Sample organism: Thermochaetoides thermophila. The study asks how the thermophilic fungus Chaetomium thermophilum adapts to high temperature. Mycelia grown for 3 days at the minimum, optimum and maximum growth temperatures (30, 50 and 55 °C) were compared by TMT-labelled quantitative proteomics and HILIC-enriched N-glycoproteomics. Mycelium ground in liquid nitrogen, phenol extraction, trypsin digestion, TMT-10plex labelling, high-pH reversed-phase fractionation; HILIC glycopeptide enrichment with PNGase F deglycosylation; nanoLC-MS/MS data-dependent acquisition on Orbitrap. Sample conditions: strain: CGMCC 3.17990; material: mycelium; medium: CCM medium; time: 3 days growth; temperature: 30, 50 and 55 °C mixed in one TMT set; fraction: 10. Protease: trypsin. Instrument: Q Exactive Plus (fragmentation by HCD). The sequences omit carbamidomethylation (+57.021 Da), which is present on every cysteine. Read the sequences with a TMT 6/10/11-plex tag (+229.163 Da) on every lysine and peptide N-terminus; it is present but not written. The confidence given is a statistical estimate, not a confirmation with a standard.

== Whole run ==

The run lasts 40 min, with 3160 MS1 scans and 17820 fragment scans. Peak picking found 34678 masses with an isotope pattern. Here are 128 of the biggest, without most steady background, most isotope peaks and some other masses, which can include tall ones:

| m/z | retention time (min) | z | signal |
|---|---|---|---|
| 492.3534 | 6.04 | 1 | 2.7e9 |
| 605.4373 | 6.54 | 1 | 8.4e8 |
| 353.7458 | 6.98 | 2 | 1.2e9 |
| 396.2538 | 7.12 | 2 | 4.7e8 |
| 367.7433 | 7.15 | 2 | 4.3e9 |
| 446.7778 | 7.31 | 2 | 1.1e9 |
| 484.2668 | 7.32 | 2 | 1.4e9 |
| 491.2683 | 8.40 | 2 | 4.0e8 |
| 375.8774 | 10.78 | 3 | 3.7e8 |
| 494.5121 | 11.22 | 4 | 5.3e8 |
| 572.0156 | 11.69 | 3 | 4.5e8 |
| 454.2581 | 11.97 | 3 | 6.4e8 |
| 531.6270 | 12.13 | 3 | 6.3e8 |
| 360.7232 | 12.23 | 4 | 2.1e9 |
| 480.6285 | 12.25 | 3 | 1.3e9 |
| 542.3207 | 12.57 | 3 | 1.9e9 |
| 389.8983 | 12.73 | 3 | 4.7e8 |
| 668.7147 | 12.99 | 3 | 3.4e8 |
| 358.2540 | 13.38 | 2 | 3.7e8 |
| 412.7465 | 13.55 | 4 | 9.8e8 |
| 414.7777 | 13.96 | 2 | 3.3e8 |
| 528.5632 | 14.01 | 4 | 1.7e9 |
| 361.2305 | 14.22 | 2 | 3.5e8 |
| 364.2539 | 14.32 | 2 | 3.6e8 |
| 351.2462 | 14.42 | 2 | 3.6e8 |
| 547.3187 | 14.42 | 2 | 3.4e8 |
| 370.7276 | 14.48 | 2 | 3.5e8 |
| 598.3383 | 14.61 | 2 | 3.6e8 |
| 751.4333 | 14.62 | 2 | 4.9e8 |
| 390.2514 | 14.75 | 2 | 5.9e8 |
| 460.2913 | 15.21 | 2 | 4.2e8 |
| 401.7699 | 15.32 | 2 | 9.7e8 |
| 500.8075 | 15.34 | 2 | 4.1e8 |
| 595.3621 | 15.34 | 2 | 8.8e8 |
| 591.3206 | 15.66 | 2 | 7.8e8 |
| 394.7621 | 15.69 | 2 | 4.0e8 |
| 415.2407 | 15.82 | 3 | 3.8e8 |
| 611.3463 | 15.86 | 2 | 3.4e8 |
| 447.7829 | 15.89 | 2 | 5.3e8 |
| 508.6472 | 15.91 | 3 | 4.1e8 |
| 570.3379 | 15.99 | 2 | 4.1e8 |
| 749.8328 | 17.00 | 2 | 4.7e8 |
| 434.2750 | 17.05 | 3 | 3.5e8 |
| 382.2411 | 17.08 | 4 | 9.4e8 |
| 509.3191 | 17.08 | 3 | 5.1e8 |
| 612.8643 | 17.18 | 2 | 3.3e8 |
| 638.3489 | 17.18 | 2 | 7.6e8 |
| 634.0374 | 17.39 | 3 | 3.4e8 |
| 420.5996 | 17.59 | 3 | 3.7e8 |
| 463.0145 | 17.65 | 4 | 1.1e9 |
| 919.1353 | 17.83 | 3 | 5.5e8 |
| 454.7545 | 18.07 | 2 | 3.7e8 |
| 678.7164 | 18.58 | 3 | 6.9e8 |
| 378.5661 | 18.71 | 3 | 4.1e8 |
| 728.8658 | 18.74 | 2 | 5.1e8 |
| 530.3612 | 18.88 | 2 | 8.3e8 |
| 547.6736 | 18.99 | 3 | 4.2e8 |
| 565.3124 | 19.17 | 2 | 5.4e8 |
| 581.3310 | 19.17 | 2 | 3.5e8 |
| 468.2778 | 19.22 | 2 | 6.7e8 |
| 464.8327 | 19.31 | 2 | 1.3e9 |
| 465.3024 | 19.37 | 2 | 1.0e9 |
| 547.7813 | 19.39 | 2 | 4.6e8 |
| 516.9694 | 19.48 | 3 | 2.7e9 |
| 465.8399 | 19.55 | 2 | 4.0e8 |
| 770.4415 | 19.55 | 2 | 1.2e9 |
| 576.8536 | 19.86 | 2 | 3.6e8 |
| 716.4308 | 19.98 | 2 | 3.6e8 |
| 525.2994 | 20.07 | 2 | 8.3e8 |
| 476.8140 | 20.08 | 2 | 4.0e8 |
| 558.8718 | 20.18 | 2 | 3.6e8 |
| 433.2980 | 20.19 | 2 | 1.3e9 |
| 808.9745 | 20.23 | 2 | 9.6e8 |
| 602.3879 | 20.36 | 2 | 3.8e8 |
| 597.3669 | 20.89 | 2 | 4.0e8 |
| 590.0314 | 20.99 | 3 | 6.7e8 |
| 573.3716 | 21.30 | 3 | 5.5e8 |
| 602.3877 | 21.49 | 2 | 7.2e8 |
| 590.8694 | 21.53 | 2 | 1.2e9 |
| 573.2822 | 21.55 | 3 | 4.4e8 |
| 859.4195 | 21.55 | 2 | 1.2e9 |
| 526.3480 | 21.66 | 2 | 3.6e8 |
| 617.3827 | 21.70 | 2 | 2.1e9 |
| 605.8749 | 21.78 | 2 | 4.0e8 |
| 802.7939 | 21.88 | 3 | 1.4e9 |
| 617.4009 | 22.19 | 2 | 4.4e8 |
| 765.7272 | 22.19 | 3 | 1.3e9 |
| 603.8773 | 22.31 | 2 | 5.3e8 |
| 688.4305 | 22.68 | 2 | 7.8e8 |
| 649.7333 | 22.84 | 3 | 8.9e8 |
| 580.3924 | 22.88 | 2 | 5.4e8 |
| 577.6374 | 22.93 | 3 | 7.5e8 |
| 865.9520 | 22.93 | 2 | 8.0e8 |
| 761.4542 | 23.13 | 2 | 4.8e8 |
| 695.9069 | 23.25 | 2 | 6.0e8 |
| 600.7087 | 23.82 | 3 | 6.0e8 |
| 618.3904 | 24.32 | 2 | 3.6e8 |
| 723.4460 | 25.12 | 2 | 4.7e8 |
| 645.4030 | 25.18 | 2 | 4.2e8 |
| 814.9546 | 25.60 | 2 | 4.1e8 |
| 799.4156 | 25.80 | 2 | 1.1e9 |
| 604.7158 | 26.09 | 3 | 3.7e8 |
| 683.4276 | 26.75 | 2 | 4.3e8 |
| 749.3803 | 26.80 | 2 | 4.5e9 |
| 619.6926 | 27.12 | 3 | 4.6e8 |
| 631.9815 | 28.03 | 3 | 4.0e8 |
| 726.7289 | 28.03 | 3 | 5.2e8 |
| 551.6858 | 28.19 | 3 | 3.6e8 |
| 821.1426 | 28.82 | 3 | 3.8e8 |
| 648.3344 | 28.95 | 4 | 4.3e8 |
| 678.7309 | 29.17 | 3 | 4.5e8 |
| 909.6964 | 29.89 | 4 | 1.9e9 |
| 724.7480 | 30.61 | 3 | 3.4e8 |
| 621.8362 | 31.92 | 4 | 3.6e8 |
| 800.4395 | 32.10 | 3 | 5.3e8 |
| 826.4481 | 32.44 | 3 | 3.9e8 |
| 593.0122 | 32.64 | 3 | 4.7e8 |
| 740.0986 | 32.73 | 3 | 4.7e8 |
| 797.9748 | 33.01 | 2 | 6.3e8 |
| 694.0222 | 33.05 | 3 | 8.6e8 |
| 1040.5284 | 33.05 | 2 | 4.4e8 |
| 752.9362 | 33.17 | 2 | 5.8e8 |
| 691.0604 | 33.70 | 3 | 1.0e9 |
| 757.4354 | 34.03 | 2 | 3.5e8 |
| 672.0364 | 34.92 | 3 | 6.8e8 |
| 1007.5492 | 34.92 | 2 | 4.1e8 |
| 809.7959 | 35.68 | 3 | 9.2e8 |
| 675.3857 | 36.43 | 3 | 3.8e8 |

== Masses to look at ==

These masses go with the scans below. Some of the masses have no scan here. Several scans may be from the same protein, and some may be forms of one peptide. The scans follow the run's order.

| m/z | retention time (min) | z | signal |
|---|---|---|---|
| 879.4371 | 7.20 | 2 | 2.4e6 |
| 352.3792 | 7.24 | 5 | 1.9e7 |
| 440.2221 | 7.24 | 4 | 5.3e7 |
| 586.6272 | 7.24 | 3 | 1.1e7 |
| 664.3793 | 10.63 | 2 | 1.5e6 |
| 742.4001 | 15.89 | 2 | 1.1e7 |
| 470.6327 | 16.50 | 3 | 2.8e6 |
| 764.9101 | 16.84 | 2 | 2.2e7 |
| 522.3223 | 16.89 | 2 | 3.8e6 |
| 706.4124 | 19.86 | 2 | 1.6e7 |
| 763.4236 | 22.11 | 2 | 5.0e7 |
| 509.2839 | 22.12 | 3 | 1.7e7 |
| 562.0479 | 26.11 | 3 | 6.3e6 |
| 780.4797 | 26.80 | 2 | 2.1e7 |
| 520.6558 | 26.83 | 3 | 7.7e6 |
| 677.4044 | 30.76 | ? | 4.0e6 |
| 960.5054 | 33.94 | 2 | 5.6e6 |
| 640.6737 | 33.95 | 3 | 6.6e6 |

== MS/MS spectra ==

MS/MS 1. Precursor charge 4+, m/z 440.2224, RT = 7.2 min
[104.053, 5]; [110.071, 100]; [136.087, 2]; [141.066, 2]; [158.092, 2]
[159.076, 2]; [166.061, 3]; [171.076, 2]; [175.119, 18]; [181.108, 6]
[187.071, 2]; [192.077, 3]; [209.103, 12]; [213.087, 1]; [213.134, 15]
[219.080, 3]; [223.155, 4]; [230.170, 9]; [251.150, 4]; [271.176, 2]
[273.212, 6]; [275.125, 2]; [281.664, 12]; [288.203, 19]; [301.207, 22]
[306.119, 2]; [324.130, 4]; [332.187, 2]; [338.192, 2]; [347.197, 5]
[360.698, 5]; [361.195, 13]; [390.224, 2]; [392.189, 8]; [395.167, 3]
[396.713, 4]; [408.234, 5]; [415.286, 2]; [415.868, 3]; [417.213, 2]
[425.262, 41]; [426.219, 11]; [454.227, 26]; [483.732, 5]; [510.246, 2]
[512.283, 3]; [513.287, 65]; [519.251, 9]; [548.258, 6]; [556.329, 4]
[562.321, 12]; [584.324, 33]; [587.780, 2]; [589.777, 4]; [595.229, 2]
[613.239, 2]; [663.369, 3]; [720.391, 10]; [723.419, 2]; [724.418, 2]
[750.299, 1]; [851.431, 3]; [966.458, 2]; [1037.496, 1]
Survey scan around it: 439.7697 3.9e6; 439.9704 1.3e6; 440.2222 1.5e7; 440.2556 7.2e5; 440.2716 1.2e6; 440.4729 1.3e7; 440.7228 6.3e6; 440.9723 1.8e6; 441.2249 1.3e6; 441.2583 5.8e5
Ion assignments: 104.053 (imm M), 110.071 (imm H), 141.066 (internal GT-H2O), 158.092 (y(1)-NH3), 159.076 (internal GT), 175.119 (y(1)), 181.108 (internal AH-CO), 187.071 (internal DA), 209.103 (internal AH), 213.087 (internal PD), 213.134 (y(3)++), 223.155 (internal HI-CO), 230.170 (whole tag), 251.150 (internal HI), 271.176 (y(2)-NH3), 273.212 (a(1)), 275.125 (internal HH), 281.664 (y(4)++), 288.203 (y(2)), 301.207 (b(1)), 324.130 (internal DAH), 332.187 (y(5)++), 360.698 (y(6)++), 361.195 (b(5)++), 392.189 (y(10)+++), 395.167 (internal DAHA), 396.713 (b(6)++), 408.234 (y(3)-NH3), 415.868 (y(11)+++), 417.213 (y(7)-H2O++), 425.262 (y(3)), 426.219 (y(7)++), 454.227 (b(7)++), 483.732 (y(8)++), 510.246 (y(9)-H2O++), 513.287 (b(3)), 519.251 (y(9)++), 548.258 (b(9)++), 556.329 (a(4)), 562.321 (y(4)), 584.324 (b(4)), 587.780 (y(10)++), 589.777 (b(10)-H2O++), 663.369 (y(5)), 720.391 (y(6)), 851.431 (y(7)), 966.458 (y(8)), 1037.496 (y(9))
Match: APDAHADMGTHHIR, probability 99%
Source protein: Alpha-mannosidase (CTHT_0067100, G0SGP6, Chaetomium thermophilum)

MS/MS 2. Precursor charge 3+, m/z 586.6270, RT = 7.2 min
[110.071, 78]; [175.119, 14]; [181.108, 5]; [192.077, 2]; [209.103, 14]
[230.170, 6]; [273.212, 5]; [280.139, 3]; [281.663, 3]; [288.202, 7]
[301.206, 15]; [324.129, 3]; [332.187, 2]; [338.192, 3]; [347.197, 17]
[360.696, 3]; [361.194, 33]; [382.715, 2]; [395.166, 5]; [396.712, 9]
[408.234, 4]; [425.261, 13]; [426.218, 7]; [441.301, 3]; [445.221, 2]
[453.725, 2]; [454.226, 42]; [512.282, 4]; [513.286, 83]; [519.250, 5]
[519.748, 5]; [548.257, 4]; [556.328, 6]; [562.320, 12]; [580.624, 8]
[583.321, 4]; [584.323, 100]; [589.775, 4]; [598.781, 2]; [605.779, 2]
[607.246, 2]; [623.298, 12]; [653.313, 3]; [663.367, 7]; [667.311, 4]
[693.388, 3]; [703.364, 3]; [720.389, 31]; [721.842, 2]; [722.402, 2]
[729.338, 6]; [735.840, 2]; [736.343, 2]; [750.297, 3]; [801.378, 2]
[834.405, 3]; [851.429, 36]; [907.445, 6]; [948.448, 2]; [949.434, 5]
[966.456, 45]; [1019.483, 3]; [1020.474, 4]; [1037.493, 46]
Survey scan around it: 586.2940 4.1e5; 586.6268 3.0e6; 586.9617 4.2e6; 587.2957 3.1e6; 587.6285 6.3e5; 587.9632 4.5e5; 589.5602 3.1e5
The same neutral mass as scan 1, in a different charge state and at about the same time. The peaks in common include that scan's y(5)++, y(6), y(6)++, y(7), y(7)++, y(8), y(9) and y(9)++.
Ion assignments: 110.071 (imm H), 175.119 (y(1)), 181.108 (internal AH-CO), 209.103 (internal AH), 230.170 (whole tag), 273.212 (a(1)), 280.139 (internal AHA), 281.663 (y(4)++), 288.202 (y(2)), 301.206 (b(1)), 324.129 (internal DAH), 332.187 (y(5)++), 360.696 (y(6)++), 361.194 (b(5)++), 395.166 (internal DAHA), 396.712 (b(6)++), 408.234 (y(3)-NH3), 425.261 (y(3)), 426.218 (y(7)++), 445.221 (b(7)-H2O++), 454.226 (b(7)++), 513.286 (b(3)), 519.250 (y(9)++), 519.748 (b(8)++), 548.257 (b(9)++), 556.328 (a(4)), 562.320 (y(4)), 580.624 (precursor-H2O+++), 584.323 (b(4)), 589.775 (b(10)-H2O++), 598.781 (b(10)++), 607.246 (internal PDAHAD), 623.298 (y(11)++), 663.367 (y(5)), 667.311 (b(11)++), 720.389 (y(6)), 729.338 (y(13)++), 735.840 (b(12)++), 736.343 (b(12)++ iso1), 834.405 (y(7)-NH3), 851.429 (y(7)), 907.445 (b(7)), 948.448 (y(8)-H2O), 949.434 (y(8)-NH3), 966.456 (y(8)), 1019.483 (y(9)-H2O), 1020.474 (b(8)-H2O), 1037.493 (y(9))
Match: APDAHADMGTHHIR, probability 99%
Source protein: Alpha-mannosidase (CTHT_0067100, G0SGP6, Chaetomium thermophilum)

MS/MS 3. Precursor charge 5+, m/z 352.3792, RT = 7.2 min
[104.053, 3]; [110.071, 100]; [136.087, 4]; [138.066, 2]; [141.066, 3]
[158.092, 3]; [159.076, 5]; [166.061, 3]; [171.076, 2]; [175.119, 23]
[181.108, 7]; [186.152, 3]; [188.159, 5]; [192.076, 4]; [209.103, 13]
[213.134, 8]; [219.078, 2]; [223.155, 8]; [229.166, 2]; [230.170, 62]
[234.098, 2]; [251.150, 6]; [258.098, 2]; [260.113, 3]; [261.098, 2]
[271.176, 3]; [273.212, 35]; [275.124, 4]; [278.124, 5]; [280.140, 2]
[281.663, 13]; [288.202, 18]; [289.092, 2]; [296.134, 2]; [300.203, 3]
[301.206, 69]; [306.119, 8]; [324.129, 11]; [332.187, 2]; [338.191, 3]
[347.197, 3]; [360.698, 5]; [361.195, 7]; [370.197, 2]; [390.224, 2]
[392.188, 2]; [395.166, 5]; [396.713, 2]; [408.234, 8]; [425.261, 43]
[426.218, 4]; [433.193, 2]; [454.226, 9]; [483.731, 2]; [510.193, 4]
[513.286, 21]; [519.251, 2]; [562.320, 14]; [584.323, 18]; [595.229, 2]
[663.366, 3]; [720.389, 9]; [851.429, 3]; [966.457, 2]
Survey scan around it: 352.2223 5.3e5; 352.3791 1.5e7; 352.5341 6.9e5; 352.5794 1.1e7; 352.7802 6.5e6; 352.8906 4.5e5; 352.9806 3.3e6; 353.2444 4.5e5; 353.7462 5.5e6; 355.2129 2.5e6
Same neutral mass as scan 2, in a different charge state and at about the same time. Shared peaks include scan 2's y(5), y(5)++, y(6), y(6)++, y(7), y(7)++, y(8) and y(9)++.
Ion assignments: 104.053 (imm M), 110.071 (imm H), 141.066 (internal GT-H2O), 158.092 (y(1)-NH3), 159.076 (internal GT), 175.119 (y(1)), 181.108 (internal AH-CO), 209.103 (internal AH), 213.134 (y(3)++), 223.155 (internal HI-CO), 230.170 (whole tag), 251.150 (internal HI), 271.176 (y(2)-NH3), 273.212 (a(1)), 275.124 (internal HH), 278.124 (internal GTH-H2O), 280.140 (internal AHA), 281.663 (y(4)++), 288.202 (y(2)), 296.134 (internal GTH), 301.206 (b(1)), 324.129 (internal DAH), 332.187 (y(5)++), 360.698 (y(6)++), 361.195 (b(5)++), 392.188 (y(10)+++), 395.166 (internal DAHA), 396.713 (b(6)++), 408.234 (y(3)-NH3), 425.261 (y(3)), 426.218 (y(7)++), 433.193 (internal GTHH), 454.226 (b(7)++), 483.731 (y(8)++), 513.286 (b(3)), 519.251 (y(9)++), 562.320 (y(4)), 584.323 (b(4)), 663.366 (y(5)), 720.389 (y(6)), 851.429 (y(7)), 966.457 (y(8))
Match: APDAHADMGTHHIR, probability 99%
Source protein: Alpha-mannosidase (CTHT_0067100, G0SGP6, Chaetomium thermophilum)

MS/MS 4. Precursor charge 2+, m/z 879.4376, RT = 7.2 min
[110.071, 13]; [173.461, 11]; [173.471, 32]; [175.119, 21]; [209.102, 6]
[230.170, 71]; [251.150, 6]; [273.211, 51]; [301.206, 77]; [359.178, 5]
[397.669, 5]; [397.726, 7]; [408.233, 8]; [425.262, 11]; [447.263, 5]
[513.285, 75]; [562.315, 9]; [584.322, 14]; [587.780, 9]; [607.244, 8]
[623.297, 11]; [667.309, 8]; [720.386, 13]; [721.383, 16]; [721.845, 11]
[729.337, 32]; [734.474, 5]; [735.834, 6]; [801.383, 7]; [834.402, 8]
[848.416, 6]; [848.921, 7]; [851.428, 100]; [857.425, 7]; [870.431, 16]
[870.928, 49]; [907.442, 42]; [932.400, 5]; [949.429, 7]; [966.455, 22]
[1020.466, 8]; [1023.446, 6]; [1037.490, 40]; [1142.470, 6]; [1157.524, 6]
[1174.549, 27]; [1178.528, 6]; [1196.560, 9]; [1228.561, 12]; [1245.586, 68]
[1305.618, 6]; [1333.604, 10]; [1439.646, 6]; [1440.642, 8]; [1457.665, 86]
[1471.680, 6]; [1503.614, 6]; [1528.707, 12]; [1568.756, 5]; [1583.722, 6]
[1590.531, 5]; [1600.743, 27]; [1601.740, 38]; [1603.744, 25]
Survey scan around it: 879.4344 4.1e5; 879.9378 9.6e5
The same neutral mass as scan 1, at another charge and at about the same time. Shared peaks include scan 1's y(1), y(3), y(4), y(6), y(7), y(8), y(9) and y(10)++.
Ion assignments: 110.071 (imm H), 175.119 (y(1)), 209.102 (internal AH), 230.170 (whole tag), 251.150 (internal HI), 273.211 (a(1)), 301.206 (b(1)), 408.233 (y(3)-NH3), 425.262 (y(3)), 513.285 (b(3)), 562.315 (y(4)), 584.322 (b(4)), 587.780 (y(10)++), 607.244 (internal PDAHAD), 623.297 (y(11)++), 667.309 (b(11)++), 720.386 (y(6)), 721.383 (b(5)), 729.337 (y(13)++), 735.834 (b(12)++), 834.402 (y(7)-NH3), 851.428 (y(7)), 870.431 (precursor-H2O++), 870.928 (precursor-NH3++), 907.442 (b(7)), 949.429 (y(8)-NH3), 966.455 (y(8)), 1020.466 (b(8)-H2O), 1037.490 (y(9)), 1157.524 (y(10)-NH3), 1174.549 (y(10)), 1196.560 (b(10)), 1228.561 (y(11)-NH3), 1245.586 (y(11)), 1305.618 (a(11)), 1333.604 (b(11)), 1439.646 (y(13)-H2O), 1440.642 (y(13)-NH3), 1457.665 (y(13))
Match: APDAHADMGTHHIR, probability 99%
Source protein: Alpha-mannosidase (CTHT_0067100, G0SGP6, Chaetomium thermophilum)

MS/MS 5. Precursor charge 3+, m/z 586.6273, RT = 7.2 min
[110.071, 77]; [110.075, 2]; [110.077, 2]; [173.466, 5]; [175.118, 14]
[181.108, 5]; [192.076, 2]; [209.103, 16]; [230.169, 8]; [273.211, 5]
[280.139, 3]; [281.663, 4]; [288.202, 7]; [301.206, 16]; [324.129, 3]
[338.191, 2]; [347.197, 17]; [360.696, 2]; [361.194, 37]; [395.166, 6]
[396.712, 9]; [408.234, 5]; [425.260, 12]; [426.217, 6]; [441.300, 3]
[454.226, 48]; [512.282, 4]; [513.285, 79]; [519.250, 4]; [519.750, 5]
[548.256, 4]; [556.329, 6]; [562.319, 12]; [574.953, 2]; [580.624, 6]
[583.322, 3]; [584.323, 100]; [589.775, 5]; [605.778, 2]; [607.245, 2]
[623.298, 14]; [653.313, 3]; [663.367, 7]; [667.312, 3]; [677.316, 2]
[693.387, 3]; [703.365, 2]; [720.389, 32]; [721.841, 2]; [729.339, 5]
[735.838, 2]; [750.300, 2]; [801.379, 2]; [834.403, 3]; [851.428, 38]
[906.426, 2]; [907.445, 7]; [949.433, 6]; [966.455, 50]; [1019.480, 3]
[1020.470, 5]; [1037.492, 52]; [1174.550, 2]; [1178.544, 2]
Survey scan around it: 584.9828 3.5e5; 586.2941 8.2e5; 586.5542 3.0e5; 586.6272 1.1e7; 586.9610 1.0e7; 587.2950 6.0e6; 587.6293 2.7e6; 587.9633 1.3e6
Same neutral mass as scan 1, at another charge and at about the same time. The peaks in common include that scan's y(5), y(6), y(6)++, y(7), y(7)++, y(8), y(9) and y(9)++.
Ion assignments: 110.071 (imm H), 175.118 (y(1)), 181.108 (internal AH-CO), 209.103 (internal AH), 230.169 (whole tag), 273.211 (a(1)), 280.139 (internal AHA), 281.663 (y(4)++), 288.202 (y(2)), 301.206 (b(1)), 324.129 (internal DAH), 360.696 (y(6)++), 361.194 (b(5)++), 395.166 (internal DAHA), 396.712 (b(6)++), 408.234 (y(3)-NH3), 425.260 (y(3)), 426.217 (y(7)++), 454.226 (b(7)++), 513.285 (b(3)), 519.250 (y(9)++), 519.750 (b(8)++), 548.256 (b(9)++), 556.329 (a(4)), 562.319 (y(4)), 580.624 (precursor-H2O+++), 584.323 (b(4)), 589.775 (b(10)-H2O++), 607.245 (internal PDAHAD), 623.298 (y(11)++), 663.367 (y(5)), 667.312 (b(11)++), 703.365 (b(5)-H2O), 720.389 (y(6)), 729.339 (y(13)++), 735.838 (b(12)++), 834.403 (y(7)-NH3), 851.428 (y(7)), 907.445 (b(7)), 949.433 (y(8)-NH3), 966.455 (y(8)), 1019.480 (y(9)-H2O), 1020.470 (b(8)-H2O), 1037.492 (y(9)), 1174.550 (y(10)), 1178.544 (b(10)-H2O)
Match: APDAHADMGTHHIR, probability 99%
Source protein: Alpha-mannosidase (CTHT_0067100, G0SGP6, Chaetomium thermophilum)

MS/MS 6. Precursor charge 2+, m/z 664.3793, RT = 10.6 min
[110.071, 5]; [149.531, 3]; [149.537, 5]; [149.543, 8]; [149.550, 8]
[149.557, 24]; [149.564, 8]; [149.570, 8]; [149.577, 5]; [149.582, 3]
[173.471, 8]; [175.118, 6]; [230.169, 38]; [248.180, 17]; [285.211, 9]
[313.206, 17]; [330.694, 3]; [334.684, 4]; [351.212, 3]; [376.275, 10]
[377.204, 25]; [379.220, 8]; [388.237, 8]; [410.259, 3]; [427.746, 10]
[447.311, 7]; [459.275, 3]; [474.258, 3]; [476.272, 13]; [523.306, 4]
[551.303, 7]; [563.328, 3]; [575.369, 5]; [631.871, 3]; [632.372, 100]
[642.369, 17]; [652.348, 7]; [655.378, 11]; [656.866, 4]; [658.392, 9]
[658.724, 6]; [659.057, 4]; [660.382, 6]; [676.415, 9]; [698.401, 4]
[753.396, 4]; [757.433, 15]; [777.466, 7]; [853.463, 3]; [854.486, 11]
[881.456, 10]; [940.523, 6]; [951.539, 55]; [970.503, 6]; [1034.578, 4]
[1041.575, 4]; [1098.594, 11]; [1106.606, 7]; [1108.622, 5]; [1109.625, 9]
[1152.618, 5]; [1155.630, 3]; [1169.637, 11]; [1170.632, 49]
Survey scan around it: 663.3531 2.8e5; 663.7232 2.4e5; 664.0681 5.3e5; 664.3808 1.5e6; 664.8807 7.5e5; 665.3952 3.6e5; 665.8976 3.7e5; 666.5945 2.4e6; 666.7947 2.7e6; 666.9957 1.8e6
Ion assignments: 230.169 (whole tag), 376.275 (y(1)), 388.237 (b(2)), 447.311 (y(2)), 523.306 (a(3)), 551.303 (b(3)), 575.369 (y(3)), 652.348 (b(4)), 655.378 (precursor-H2O++), 676.415 (y(4)), 753.396 (b(5)), 777.466 (y(5)), 853.463 (a(6)), 881.456 (b(6)), 940.523 (y(6)), 1041.575 (y(7))
Match: GTYTTQAK, probability 90%
Source protein: Alpha-mannosidase (CTHT_0067100, G0SGP6, Chaetomium thermophilum)

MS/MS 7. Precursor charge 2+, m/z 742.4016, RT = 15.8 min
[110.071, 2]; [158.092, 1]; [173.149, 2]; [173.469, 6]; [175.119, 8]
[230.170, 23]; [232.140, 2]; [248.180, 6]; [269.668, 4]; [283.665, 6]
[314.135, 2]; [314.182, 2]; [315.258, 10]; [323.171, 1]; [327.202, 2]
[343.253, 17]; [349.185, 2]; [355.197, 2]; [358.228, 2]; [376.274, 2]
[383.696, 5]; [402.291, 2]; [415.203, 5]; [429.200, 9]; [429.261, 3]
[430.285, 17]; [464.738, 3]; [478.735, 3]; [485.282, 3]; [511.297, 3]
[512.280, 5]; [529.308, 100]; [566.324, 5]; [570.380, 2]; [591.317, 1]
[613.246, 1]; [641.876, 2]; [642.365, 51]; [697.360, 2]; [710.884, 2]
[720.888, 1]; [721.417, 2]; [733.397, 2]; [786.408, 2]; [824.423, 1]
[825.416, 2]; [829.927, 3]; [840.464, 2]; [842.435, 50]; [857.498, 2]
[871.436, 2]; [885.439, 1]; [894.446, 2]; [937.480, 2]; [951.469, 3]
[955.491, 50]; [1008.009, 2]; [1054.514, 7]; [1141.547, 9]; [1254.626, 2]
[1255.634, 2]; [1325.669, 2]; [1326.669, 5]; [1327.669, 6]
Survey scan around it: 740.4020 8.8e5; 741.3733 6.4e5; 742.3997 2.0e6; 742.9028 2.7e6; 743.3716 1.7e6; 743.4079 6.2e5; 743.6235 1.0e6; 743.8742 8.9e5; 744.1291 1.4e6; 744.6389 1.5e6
Ion assignments: 158.092 (y(1)-NH3), 175.119 (y(1)), 230.170 (whole tag), 314.135 (internal DPT), 314.182 (y(3)-NH3), 315.258 (a(1)), 343.253 (b(1)), 355.197 (internal PTGV), 402.291 (a(2)), 430.285 (b(2)), 511.297 (y(5)-H2O), 512.280 (y(5)-NH3), 529.308 (y(5)), 642.365 (b(4)), 733.397 (precursor-H2O++), 824.423 (y(8)-H2O), 825.416 (y(8)-NH3), 840.464 (b(6)), 842.435 (y(8)), 937.480 (b(7)-H2O), 955.491 (b(7)), 1054.514 (y(10)), 1141.547 (y(11))
Match: ISPDPTDPTGVR, probability 99%
Source protein: Anthranilate phosphoribosyltransferase-like protein (CTHT_0034800, G0S6G1, Chaetomium thermophilum)

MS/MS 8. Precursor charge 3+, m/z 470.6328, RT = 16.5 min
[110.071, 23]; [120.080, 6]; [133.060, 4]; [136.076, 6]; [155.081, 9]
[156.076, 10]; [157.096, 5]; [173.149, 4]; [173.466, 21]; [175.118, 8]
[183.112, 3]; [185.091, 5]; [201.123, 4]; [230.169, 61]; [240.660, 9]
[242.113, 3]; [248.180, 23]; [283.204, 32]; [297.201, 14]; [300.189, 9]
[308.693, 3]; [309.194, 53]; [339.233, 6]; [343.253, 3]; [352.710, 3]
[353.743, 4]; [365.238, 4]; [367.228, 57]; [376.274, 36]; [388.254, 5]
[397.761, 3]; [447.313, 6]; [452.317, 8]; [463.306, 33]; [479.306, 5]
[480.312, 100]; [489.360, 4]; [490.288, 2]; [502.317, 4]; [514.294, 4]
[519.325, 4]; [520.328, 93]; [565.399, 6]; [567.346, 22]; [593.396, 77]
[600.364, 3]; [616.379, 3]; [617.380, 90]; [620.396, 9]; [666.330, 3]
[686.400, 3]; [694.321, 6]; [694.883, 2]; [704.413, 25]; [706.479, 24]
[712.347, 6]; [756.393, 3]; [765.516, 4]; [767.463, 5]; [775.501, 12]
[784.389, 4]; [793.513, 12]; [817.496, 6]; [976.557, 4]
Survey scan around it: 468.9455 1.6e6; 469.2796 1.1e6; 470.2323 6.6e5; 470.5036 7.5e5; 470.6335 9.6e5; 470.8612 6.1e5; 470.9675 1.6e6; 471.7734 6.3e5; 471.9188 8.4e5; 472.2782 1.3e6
Ion assignments: 110.071 (imm H), 155.081 (internal PG), 157.096 (internal SP-CO), 183.112 (internal LS-H2O), 185.091 (internal SP), 201.123 (internal LS), 230.169 (whole tag), 240.660 (b(2)++), 242.113 (internal SPG), 297.201 (b(3)++), 300.189 (y(4)-H2O++), 309.194 (y(4)++), 339.233 (a(1)), 352.710 (y(5)++), 353.743 (b(4)++), 367.228 (b(1)), 376.274 (y(1)), 388.254 (b(5)-H2O++), 452.317 (a(2)), 463.306 (y(2)), 480.312 (b(2)), 502.317 (y(3)-H2O), 520.328 (y(3)), 565.399 (a(3)), 593.396 (b(3)), 617.380 (y(4)), 686.400 (y(5)-H2O), 704.413 (y(5)), 706.479 (b(4)), 765.516 (a(5)), 775.501 (b(5)-H2O), 793.513 (b(5)), 817.496 (y(6))
Match: HLILSPGSK, probability 99%
Source protein: Putative TATA binding protein interacting protein (CTHT_0027780, G0S784, Chaetomium thermophilum)

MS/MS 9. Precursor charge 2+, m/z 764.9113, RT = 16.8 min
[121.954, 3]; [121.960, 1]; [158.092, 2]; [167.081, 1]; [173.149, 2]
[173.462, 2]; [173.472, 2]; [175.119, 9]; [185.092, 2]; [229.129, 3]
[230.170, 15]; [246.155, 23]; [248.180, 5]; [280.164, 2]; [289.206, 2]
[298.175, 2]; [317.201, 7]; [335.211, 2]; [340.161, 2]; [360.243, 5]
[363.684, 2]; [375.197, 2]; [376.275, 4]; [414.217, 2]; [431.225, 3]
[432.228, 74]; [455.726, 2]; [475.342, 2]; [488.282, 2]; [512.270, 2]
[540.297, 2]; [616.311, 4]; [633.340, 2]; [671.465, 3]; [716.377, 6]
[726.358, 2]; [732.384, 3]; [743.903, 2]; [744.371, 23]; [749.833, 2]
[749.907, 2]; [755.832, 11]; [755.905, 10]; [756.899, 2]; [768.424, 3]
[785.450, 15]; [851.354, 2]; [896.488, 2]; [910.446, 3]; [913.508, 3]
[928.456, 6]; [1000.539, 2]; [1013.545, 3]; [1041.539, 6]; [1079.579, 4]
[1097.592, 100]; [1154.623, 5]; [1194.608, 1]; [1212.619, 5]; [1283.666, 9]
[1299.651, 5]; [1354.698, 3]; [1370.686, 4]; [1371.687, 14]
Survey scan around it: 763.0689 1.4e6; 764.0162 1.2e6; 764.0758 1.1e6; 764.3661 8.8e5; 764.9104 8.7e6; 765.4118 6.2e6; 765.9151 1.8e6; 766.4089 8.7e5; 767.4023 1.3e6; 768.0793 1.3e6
Ion assignments: 158.092 (y(1)-NH3), 167.081 (internal PS-H2O), 175.119 (y(1)), 185.092 (internal PS), 229.129 (y(2)-NH3), 230.170 (whole tag), 246.155 (y(2)), 280.164 (internal PSL-H2O), 289.206 (a(1)), 298.175 (internal PSL), 317.201 (b(1)), 375.197 (y(3)), 414.217 (b(2)-H2O), 432.228 (b(2)), 488.282 (y(4)), 540.297 (y(10)-H2O++), 616.311 (b(4)), 716.377 (a(5)), 726.358 (b(5)-H2O), 744.371 (b(5)), 755.905 (precursor-H2O++), 768.424 (y(7)-NH3), 785.450 (y(7)), 896.488 (y(8)-NH3), 910.446 (b(7)-H2O), 913.508 (y(8)), 928.456 (b(7)), 1000.539 (y(9)), 1013.545 (a(8)), 1041.539 (b(8)), 1079.579 (y(10)-H2O), 1097.592 (y(10)), 1154.623 (b(9)), 1194.608 (y(11)-H2O), 1212.619 (y(11)), 1283.666 (b(10)), 1354.698 (b(11))
Match: SDPSQPSLLEAR, probability 99%
Source protein: Anthranilate phosphoribosyltransferase-like protein (CTHT_0034800, G0S6G1, Chaetomium thermophilum)

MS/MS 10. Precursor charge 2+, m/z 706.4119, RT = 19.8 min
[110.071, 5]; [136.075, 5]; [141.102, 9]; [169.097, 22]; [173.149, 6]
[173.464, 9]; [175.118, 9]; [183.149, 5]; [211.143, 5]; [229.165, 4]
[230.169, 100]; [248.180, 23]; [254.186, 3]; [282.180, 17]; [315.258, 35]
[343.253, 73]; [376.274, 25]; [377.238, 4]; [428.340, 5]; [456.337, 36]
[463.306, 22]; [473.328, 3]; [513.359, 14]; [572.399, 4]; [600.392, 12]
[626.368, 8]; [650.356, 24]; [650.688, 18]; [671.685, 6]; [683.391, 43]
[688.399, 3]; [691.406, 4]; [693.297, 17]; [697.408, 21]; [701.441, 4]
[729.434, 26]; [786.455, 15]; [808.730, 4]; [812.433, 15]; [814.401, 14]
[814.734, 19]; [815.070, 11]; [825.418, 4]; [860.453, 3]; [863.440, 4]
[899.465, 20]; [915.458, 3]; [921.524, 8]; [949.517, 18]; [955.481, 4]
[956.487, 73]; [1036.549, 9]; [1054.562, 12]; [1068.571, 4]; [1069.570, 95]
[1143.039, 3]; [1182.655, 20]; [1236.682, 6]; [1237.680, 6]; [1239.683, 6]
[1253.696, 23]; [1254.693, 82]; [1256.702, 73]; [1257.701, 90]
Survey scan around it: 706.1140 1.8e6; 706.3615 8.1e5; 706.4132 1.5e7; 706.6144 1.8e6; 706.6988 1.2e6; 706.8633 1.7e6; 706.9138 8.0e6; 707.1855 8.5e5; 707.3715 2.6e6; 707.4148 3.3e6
Ion assignments: 136.075 (imm Y), 230.169 (whole tag), 315.258 (a(1)), 343.253 (b(1)), 376.274 (y(1)), 428.340 (a(2)), 456.337 (b(2)), 463.306 (y(2)), 513.359 (b(3)), 572.399 (a(4)), 600.392 (b(4)), 626.368 (y(3)), 683.391 (y(4)), 697.408 (precursor-H2O++), 701.441 (a(5)), 729.434 (b(5)), 786.455 (b(6)), 812.433 (y(5)), 899.465 (y(6)), 921.524 (a(7)), 949.517 (b(7)), 956.487 (y(7)), 1036.549 (b(8)), 1069.570 (y(8))
Match: ILGSEGYSK, probability 99%
Source protein: N-acetyltransferase domain-containing protein (CTHT_0010460, G0S0L7, Chaetomium thermophilum)

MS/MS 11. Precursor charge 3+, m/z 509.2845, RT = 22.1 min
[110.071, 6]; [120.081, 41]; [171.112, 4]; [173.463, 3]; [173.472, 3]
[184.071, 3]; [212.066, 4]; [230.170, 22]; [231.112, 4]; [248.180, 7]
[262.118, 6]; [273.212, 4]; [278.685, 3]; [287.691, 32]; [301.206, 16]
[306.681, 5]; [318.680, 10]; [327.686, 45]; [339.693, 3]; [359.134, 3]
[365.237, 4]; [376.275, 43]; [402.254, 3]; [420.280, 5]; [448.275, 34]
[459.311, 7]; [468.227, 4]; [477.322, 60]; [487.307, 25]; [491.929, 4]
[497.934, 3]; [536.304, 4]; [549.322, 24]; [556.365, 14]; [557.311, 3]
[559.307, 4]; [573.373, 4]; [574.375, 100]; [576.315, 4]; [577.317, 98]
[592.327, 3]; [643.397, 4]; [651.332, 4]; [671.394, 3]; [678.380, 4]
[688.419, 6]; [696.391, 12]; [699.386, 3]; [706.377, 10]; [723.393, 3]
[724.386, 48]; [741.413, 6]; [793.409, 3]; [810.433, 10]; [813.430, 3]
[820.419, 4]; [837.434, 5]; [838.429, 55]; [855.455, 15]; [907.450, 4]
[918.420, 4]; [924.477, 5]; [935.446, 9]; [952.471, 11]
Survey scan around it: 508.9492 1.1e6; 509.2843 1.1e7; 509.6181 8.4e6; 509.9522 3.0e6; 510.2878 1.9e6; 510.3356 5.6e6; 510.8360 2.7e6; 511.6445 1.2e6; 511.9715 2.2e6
Ion assignments: 120.081 (imm F), 230.170 (whole tag), 262.118 (internal FN), 273.212 (a(1)), 278.685 (y(3)-H2O++), 287.691 (y(3)++), 301.206 (b(1)), 376.275 (y(1)), 420.280 (a(2)), 448.275 (b(2)), 459.311 (y(2)-H2O), 477.322 (y(2)), 549.322 (a(3)), 556.365 (y(3)-H2O), 559.307 (b(3)-H2O), 574.375 (y(3)), 577.317 (b(3)), 671.394 (y(4)-NH3), 688.419 (y(4)), 696.391 (a(4)), 706.377 (b(4)-H2O), 724.386 (b(4)), 810.433 (a(5)), 820.419 (b(5)-H2O), 838.429 (b(5)), 924.477 (a(6)), 935.446 (b(6)-NH3), 952.471 (b(6))
Match: AFEFNNPTK, probability 99%
Source protein: Alpha-mannosidase (CTHT_0067100, G0SGP6, Chaetomium thermophilum)

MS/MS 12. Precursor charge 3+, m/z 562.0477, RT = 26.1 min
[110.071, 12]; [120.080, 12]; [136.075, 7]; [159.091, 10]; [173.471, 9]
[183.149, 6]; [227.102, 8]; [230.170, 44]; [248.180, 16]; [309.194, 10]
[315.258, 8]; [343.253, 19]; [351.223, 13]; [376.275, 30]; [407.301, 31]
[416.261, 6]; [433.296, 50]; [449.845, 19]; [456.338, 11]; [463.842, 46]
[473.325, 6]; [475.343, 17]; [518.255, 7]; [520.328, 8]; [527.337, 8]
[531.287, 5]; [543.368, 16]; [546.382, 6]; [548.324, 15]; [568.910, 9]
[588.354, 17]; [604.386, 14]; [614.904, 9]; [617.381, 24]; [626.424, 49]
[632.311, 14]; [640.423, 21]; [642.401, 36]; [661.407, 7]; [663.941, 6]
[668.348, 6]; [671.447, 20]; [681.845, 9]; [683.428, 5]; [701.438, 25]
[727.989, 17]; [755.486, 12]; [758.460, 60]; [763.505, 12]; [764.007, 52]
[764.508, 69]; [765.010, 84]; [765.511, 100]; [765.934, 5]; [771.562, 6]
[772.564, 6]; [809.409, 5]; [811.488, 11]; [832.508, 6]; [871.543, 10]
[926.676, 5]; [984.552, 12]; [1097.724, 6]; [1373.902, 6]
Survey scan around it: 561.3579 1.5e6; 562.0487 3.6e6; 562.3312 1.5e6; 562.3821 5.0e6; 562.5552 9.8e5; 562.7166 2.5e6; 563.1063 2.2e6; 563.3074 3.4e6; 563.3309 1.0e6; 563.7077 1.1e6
Ion assignments: 230.170 (whole tag), 315.258 (a(1)), 343.253 (b(1)), 376.275 (y(1)), 407.301 (b(3)++), 433.296 (y(2)), 456.338 (b(2)), 463.842 (b(4)++), 548.324 (y(3)), 568.910 (b(6)++), 614.904 (y(7)++), 626.424 (b(7)++), 661.407 (y(4)), 671.447 (y(8)++), 758.460 (y(5)), 871.543 (y(6)), 926.676 (b(4))
Match: ILKLPLDGK, probability 99%
Source protein: Putative lipid-binding protein (CTHT_0056130, G0SC68, Chaetomium thermophilum)
Likely interfering peptide: ILADINDPEVK (3+), giving 475.343 (y(2)), 604.386 (y(3)), 642.401 (b(4)), 701.438 (y(4)), 755.486 (b(5)), 984.552 (b(7))

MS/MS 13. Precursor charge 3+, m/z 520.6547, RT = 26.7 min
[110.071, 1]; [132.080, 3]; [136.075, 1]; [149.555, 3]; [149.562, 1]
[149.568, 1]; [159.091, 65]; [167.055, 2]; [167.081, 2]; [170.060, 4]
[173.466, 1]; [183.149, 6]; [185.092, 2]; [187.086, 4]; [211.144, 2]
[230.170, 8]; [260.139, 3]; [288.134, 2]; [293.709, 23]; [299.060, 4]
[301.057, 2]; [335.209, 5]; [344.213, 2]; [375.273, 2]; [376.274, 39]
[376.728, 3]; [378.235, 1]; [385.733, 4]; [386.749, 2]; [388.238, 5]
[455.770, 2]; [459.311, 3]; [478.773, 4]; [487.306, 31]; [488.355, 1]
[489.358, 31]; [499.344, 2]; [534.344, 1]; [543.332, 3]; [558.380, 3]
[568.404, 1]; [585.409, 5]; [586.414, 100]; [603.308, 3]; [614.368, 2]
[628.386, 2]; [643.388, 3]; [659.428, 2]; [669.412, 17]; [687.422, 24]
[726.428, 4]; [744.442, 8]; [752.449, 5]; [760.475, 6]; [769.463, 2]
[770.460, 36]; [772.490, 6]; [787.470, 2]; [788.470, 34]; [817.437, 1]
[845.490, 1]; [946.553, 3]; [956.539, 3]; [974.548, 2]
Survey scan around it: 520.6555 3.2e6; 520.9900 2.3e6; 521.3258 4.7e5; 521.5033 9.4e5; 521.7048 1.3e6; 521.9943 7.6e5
Ion assignments: 159.091 (imm W), 183.149 (internal PL-CO), 211.144 (internal PL), 230.170 (whole tag), 260.139 (internal TW-CO), 288.134 (internal TW), 293.709 (y(3)++), 376.274 (y(1)), 378.235 (y(4)-NH3++), 386.749 (y(4)++), 388.238 (b(2)), 459.311 (a(3)), 487.306 (b(3)), 489.358 (y(2)), 568.404 (y(3)-H2O), 586.414 (y(3)), 628.386 (y(9)-H2O++), 659.428 (a(5)), 669.412 (b(5)-H2O), 687.422 (b(5)), 760.475 (a(6)), 770.460 (b(6)-H2O), 772.490 (y(4)), 788.470 (b(6)), 946.553 (a(7)), 956.539 (b(7)-H2O), 974.548 (b(7))
Match: GTVVTTWPLK, probability 99%
Source protein: Alpha-mannosidase (CTHT_0067100, G0SGP6, Chaetomium thermophilum)

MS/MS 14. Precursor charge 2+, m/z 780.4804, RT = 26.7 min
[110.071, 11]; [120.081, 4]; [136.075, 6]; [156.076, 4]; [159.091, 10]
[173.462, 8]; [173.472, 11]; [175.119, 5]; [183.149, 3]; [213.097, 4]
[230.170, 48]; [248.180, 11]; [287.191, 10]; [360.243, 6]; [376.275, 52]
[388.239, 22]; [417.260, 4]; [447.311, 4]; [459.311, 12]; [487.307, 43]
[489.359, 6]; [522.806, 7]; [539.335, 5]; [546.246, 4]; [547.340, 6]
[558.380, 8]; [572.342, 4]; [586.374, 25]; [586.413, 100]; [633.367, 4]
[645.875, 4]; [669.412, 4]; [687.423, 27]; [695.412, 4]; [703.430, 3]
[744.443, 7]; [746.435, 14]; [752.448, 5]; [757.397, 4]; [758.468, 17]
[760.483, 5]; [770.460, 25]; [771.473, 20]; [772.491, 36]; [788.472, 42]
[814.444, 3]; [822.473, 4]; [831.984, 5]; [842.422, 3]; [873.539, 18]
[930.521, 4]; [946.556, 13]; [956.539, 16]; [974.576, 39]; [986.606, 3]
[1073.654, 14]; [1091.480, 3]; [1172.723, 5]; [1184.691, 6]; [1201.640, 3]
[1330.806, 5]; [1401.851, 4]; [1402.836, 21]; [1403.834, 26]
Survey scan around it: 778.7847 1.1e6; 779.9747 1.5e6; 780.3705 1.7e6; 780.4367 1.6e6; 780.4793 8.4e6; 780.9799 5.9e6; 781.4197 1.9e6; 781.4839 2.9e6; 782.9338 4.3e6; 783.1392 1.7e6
The same neutral mass as scan 13, in a different charge state and at about the same time. Shared peaks include that scan's b(2), b(3), b(5), b(6), y(1), y(2), y(3) and y(4).
Ion assignments: 159.091 (imm W), 230.170 (whole tag), 287.191 (b(1)), 360.243 (a(2)), 376.275 (y(1)), 388.239 (b(2)), 459.311 (a(3)), 487.307 (b(3)), 489.359 (y(2)), 558.380 (a(4)), 586.374 (b(4)), 586.413 (y(3)), 669.412 (b(5)-H2O), 687.423 (b(5)), 770.460 (b(6)-H2O), 771.473 (precursor-H2O++), 772.491 (y(4)), 788.472 (b(6)), 873.539 (y(5)), 956.539 (b(7)-H2O), 1073.654 (y(7)), 1172.723 (y(8)), 1184.691 (b(9))
Match: GTVVTTWPLK, probability 99%
Source protein: Alpha-mannosidase (CTHT_0067100, G0SGP6, Chaetomium thermophilum)

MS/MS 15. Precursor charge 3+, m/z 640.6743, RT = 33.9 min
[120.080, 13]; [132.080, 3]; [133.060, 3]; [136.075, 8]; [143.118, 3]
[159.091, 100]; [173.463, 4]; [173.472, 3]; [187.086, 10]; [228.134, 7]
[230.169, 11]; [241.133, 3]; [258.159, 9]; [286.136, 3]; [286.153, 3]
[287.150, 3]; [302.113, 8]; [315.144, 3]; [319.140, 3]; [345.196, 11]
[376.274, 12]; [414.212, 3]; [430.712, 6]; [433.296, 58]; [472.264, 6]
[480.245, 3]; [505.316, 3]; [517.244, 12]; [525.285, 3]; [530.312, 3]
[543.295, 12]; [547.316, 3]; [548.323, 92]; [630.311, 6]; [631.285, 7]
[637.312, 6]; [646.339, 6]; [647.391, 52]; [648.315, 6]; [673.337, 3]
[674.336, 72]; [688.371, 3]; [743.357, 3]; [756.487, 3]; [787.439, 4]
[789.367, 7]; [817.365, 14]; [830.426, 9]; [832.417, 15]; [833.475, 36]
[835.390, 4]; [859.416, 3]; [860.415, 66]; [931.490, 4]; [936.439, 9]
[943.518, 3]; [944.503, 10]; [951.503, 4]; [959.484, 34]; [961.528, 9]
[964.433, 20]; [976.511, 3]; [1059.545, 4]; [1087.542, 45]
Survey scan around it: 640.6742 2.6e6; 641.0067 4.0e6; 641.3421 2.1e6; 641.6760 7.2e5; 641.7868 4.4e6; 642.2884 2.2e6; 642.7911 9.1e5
Ion assignments: 159.091 (imm W), 228.134 (internal VQ), 230.169 (whole tag), 258.159 (internal WV-CO), 286.153 (internal WV), 287.150 (internal QW-CO), 315.144 (internal QW), 345.196 (b(1)), 376.274 (y(1)), 414.212 (internal WVQ), 433.296 (y(2)), 472.264 (y(6)-H2O++), 525.285 (b(3)-H2O), 530.312 (y(3)-H2O), 543.295 (b(3)), 548.323 (y(3)), 646.339 (a(4)), 647.391 (y(4)), 674.336 (b(4)), 743.357 (internal PTMWVQ), 832.417 (a(5)), 833.475 (y(5)), 860.415 (b(5)), 931.490 (a(6)), 943.518 (y(6)-H2O), 944.503 (y(6)-NH3), 959.484 (b(6)), 961.528 (y(6)), 1059.545 (a(7)), 1087.542 (b(7))
Match: DPTMWVQWVDGK, probability 99%
Source protein: Endoplasmic reticulum-Golgi intermediate compartment protein (CTHT_0063020, G0SEA1, Chaetomium thermophilum)

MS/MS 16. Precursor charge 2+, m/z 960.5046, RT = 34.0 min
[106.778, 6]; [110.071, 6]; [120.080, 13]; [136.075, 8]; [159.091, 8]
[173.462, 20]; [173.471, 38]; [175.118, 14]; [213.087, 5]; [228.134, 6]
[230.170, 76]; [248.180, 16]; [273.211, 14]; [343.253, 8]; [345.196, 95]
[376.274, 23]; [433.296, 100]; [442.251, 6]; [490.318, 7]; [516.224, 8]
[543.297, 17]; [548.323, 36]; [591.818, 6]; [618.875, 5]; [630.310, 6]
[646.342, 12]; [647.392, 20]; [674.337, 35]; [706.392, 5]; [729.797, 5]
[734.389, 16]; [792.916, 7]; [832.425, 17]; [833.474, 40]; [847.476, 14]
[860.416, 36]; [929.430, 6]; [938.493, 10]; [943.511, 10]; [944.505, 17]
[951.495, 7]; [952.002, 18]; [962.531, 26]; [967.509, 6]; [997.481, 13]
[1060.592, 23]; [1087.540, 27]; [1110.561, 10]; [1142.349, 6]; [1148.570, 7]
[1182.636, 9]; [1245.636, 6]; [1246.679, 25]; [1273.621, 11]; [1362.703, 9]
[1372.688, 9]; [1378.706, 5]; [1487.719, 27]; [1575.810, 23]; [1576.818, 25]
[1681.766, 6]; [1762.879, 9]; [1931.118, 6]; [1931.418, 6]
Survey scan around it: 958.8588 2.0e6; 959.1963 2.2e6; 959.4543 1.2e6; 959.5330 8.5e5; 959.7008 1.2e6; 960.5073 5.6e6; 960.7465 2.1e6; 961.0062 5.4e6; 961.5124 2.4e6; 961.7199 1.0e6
Same neutral mass as scan 15, at another charge and at about the same time. Shared peaks include that scan's b(4), b(5), b(7), y(1), y(2), y(3), y(4) and y(5).
Ion assignments: 159.091 (imm W), 228.134 (internal VQ), 230.170 (whole tag), 345.196 (b(1)), 376.274 (y(1)), 433.296 (y(2)), 442.251 (b(2)), 516.224 (internal PTMW), 543.297 (b(3)), 548.323 (y(3)), 646.342 (a(4)), 647.392 (y(4)), 674.337 (b(4)), 832.425 (a(5)), 833.474 (y(5)), 860.416 (b(5)), 943.511 (y(6)-H2O), 944.505 (y(6)-NH3), 951.495 (precursor-H2O++), 952.002 (precursor-NH3++), 1060.592 (y(7)), 1087.540 (b(7)), 1246.679 (y(8)), 1273.621 (b(8)), 1372.688 (b(9)), 1487.719 (b(10)), 1575.810 (y(11)), 1576.818 (y(11) iso1)
Match: DPTMWVQWVDGK, probability 99%
Source protein: Endoplasmic reticulum-Golgi intermediate compartment protein (CTHT_0063020, G0SEA1, Chaetomium thermophilum)

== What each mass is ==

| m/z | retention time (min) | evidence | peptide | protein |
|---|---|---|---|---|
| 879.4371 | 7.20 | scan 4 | APDAHADMGTHHIR | Alpha-mannosidase (G0SGP6) |
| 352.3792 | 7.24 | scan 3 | APDAHADMGTHHIR | Alpha-mannosidase (G0SGP6) |
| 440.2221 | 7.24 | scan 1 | APDAHADMGTHHIR | Alpha-mannosidase (G0SGP6) |
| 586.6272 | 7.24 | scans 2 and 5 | APDAHADMGTHHIR | Alpha-mannosidase (G0SGP6) |
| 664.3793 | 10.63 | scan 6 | GTYTTQAK | Alpha-mannosidase (G0SGP6) |
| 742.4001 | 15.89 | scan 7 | ISPDPTDPTGVR | Anthranilate phosphoribosyltransferase-like protein (G0S6G1) |
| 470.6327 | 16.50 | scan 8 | HLILSPGSK | Putative TATA binding protein interacting protein (G0S784) |
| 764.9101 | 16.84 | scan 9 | SDPSQPSLLEAR | Anthranilate phosphoribosyltransferase-like protein (G0S6G1) |
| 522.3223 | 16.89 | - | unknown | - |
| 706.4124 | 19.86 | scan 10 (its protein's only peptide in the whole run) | ILGSEGYSK | N-acetyltransferase domain-containing protein (G0S0L7) (rests on one peptide) |
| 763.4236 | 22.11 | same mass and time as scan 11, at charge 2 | AFEFNNPTK | Alpha-mannosidase (G0SGP6) |
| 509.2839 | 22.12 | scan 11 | AFEFNNPTK | Alpha-mannosidase (G0SGP6) |
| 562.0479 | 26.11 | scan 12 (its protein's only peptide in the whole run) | ILKLPLDGK | Putative lipid-binding protein (G0SC68) (rests on one peptide) |
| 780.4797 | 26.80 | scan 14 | GTVVTTWPLK | Alpha-mannosidase (G0SGP6) |
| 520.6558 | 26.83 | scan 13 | GTVVTTWPLK | Alpha-mannosidase (G0SGP6) |
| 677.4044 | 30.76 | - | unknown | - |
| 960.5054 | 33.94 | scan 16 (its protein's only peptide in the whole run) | DPTMWVQWVDGK | Endoplasmic reticulum-Golgi intermediate compartment protein (G0SEA1) (rests on one peptide) |
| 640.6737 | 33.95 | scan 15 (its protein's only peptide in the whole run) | DPTMWVQWVDGK | Endoplasmic reticulum-Golgi intermediate compartment protein (G0SEA1) (rests on one peptide) |

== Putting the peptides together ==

- Scans 1, 2, 3, 4, 5, 6, 11, 13 and 14: 4 peptides of Alpha-mannosidase (CTHT_0067100, G0SGP6, Chaetomium thermophilum). These scans cover residues 558-565, 924-937, 955-963 and 1031-1040 of its 1079 residues.
- Scans 7 and 9: 2 peptides of Anthranilate phosphoribosyltransferase-like protein (CTHT_0034800, G0S6G1, Chaetomium thermophilum). These scans cover residues 228-239 and 287-298 of its 424 residues.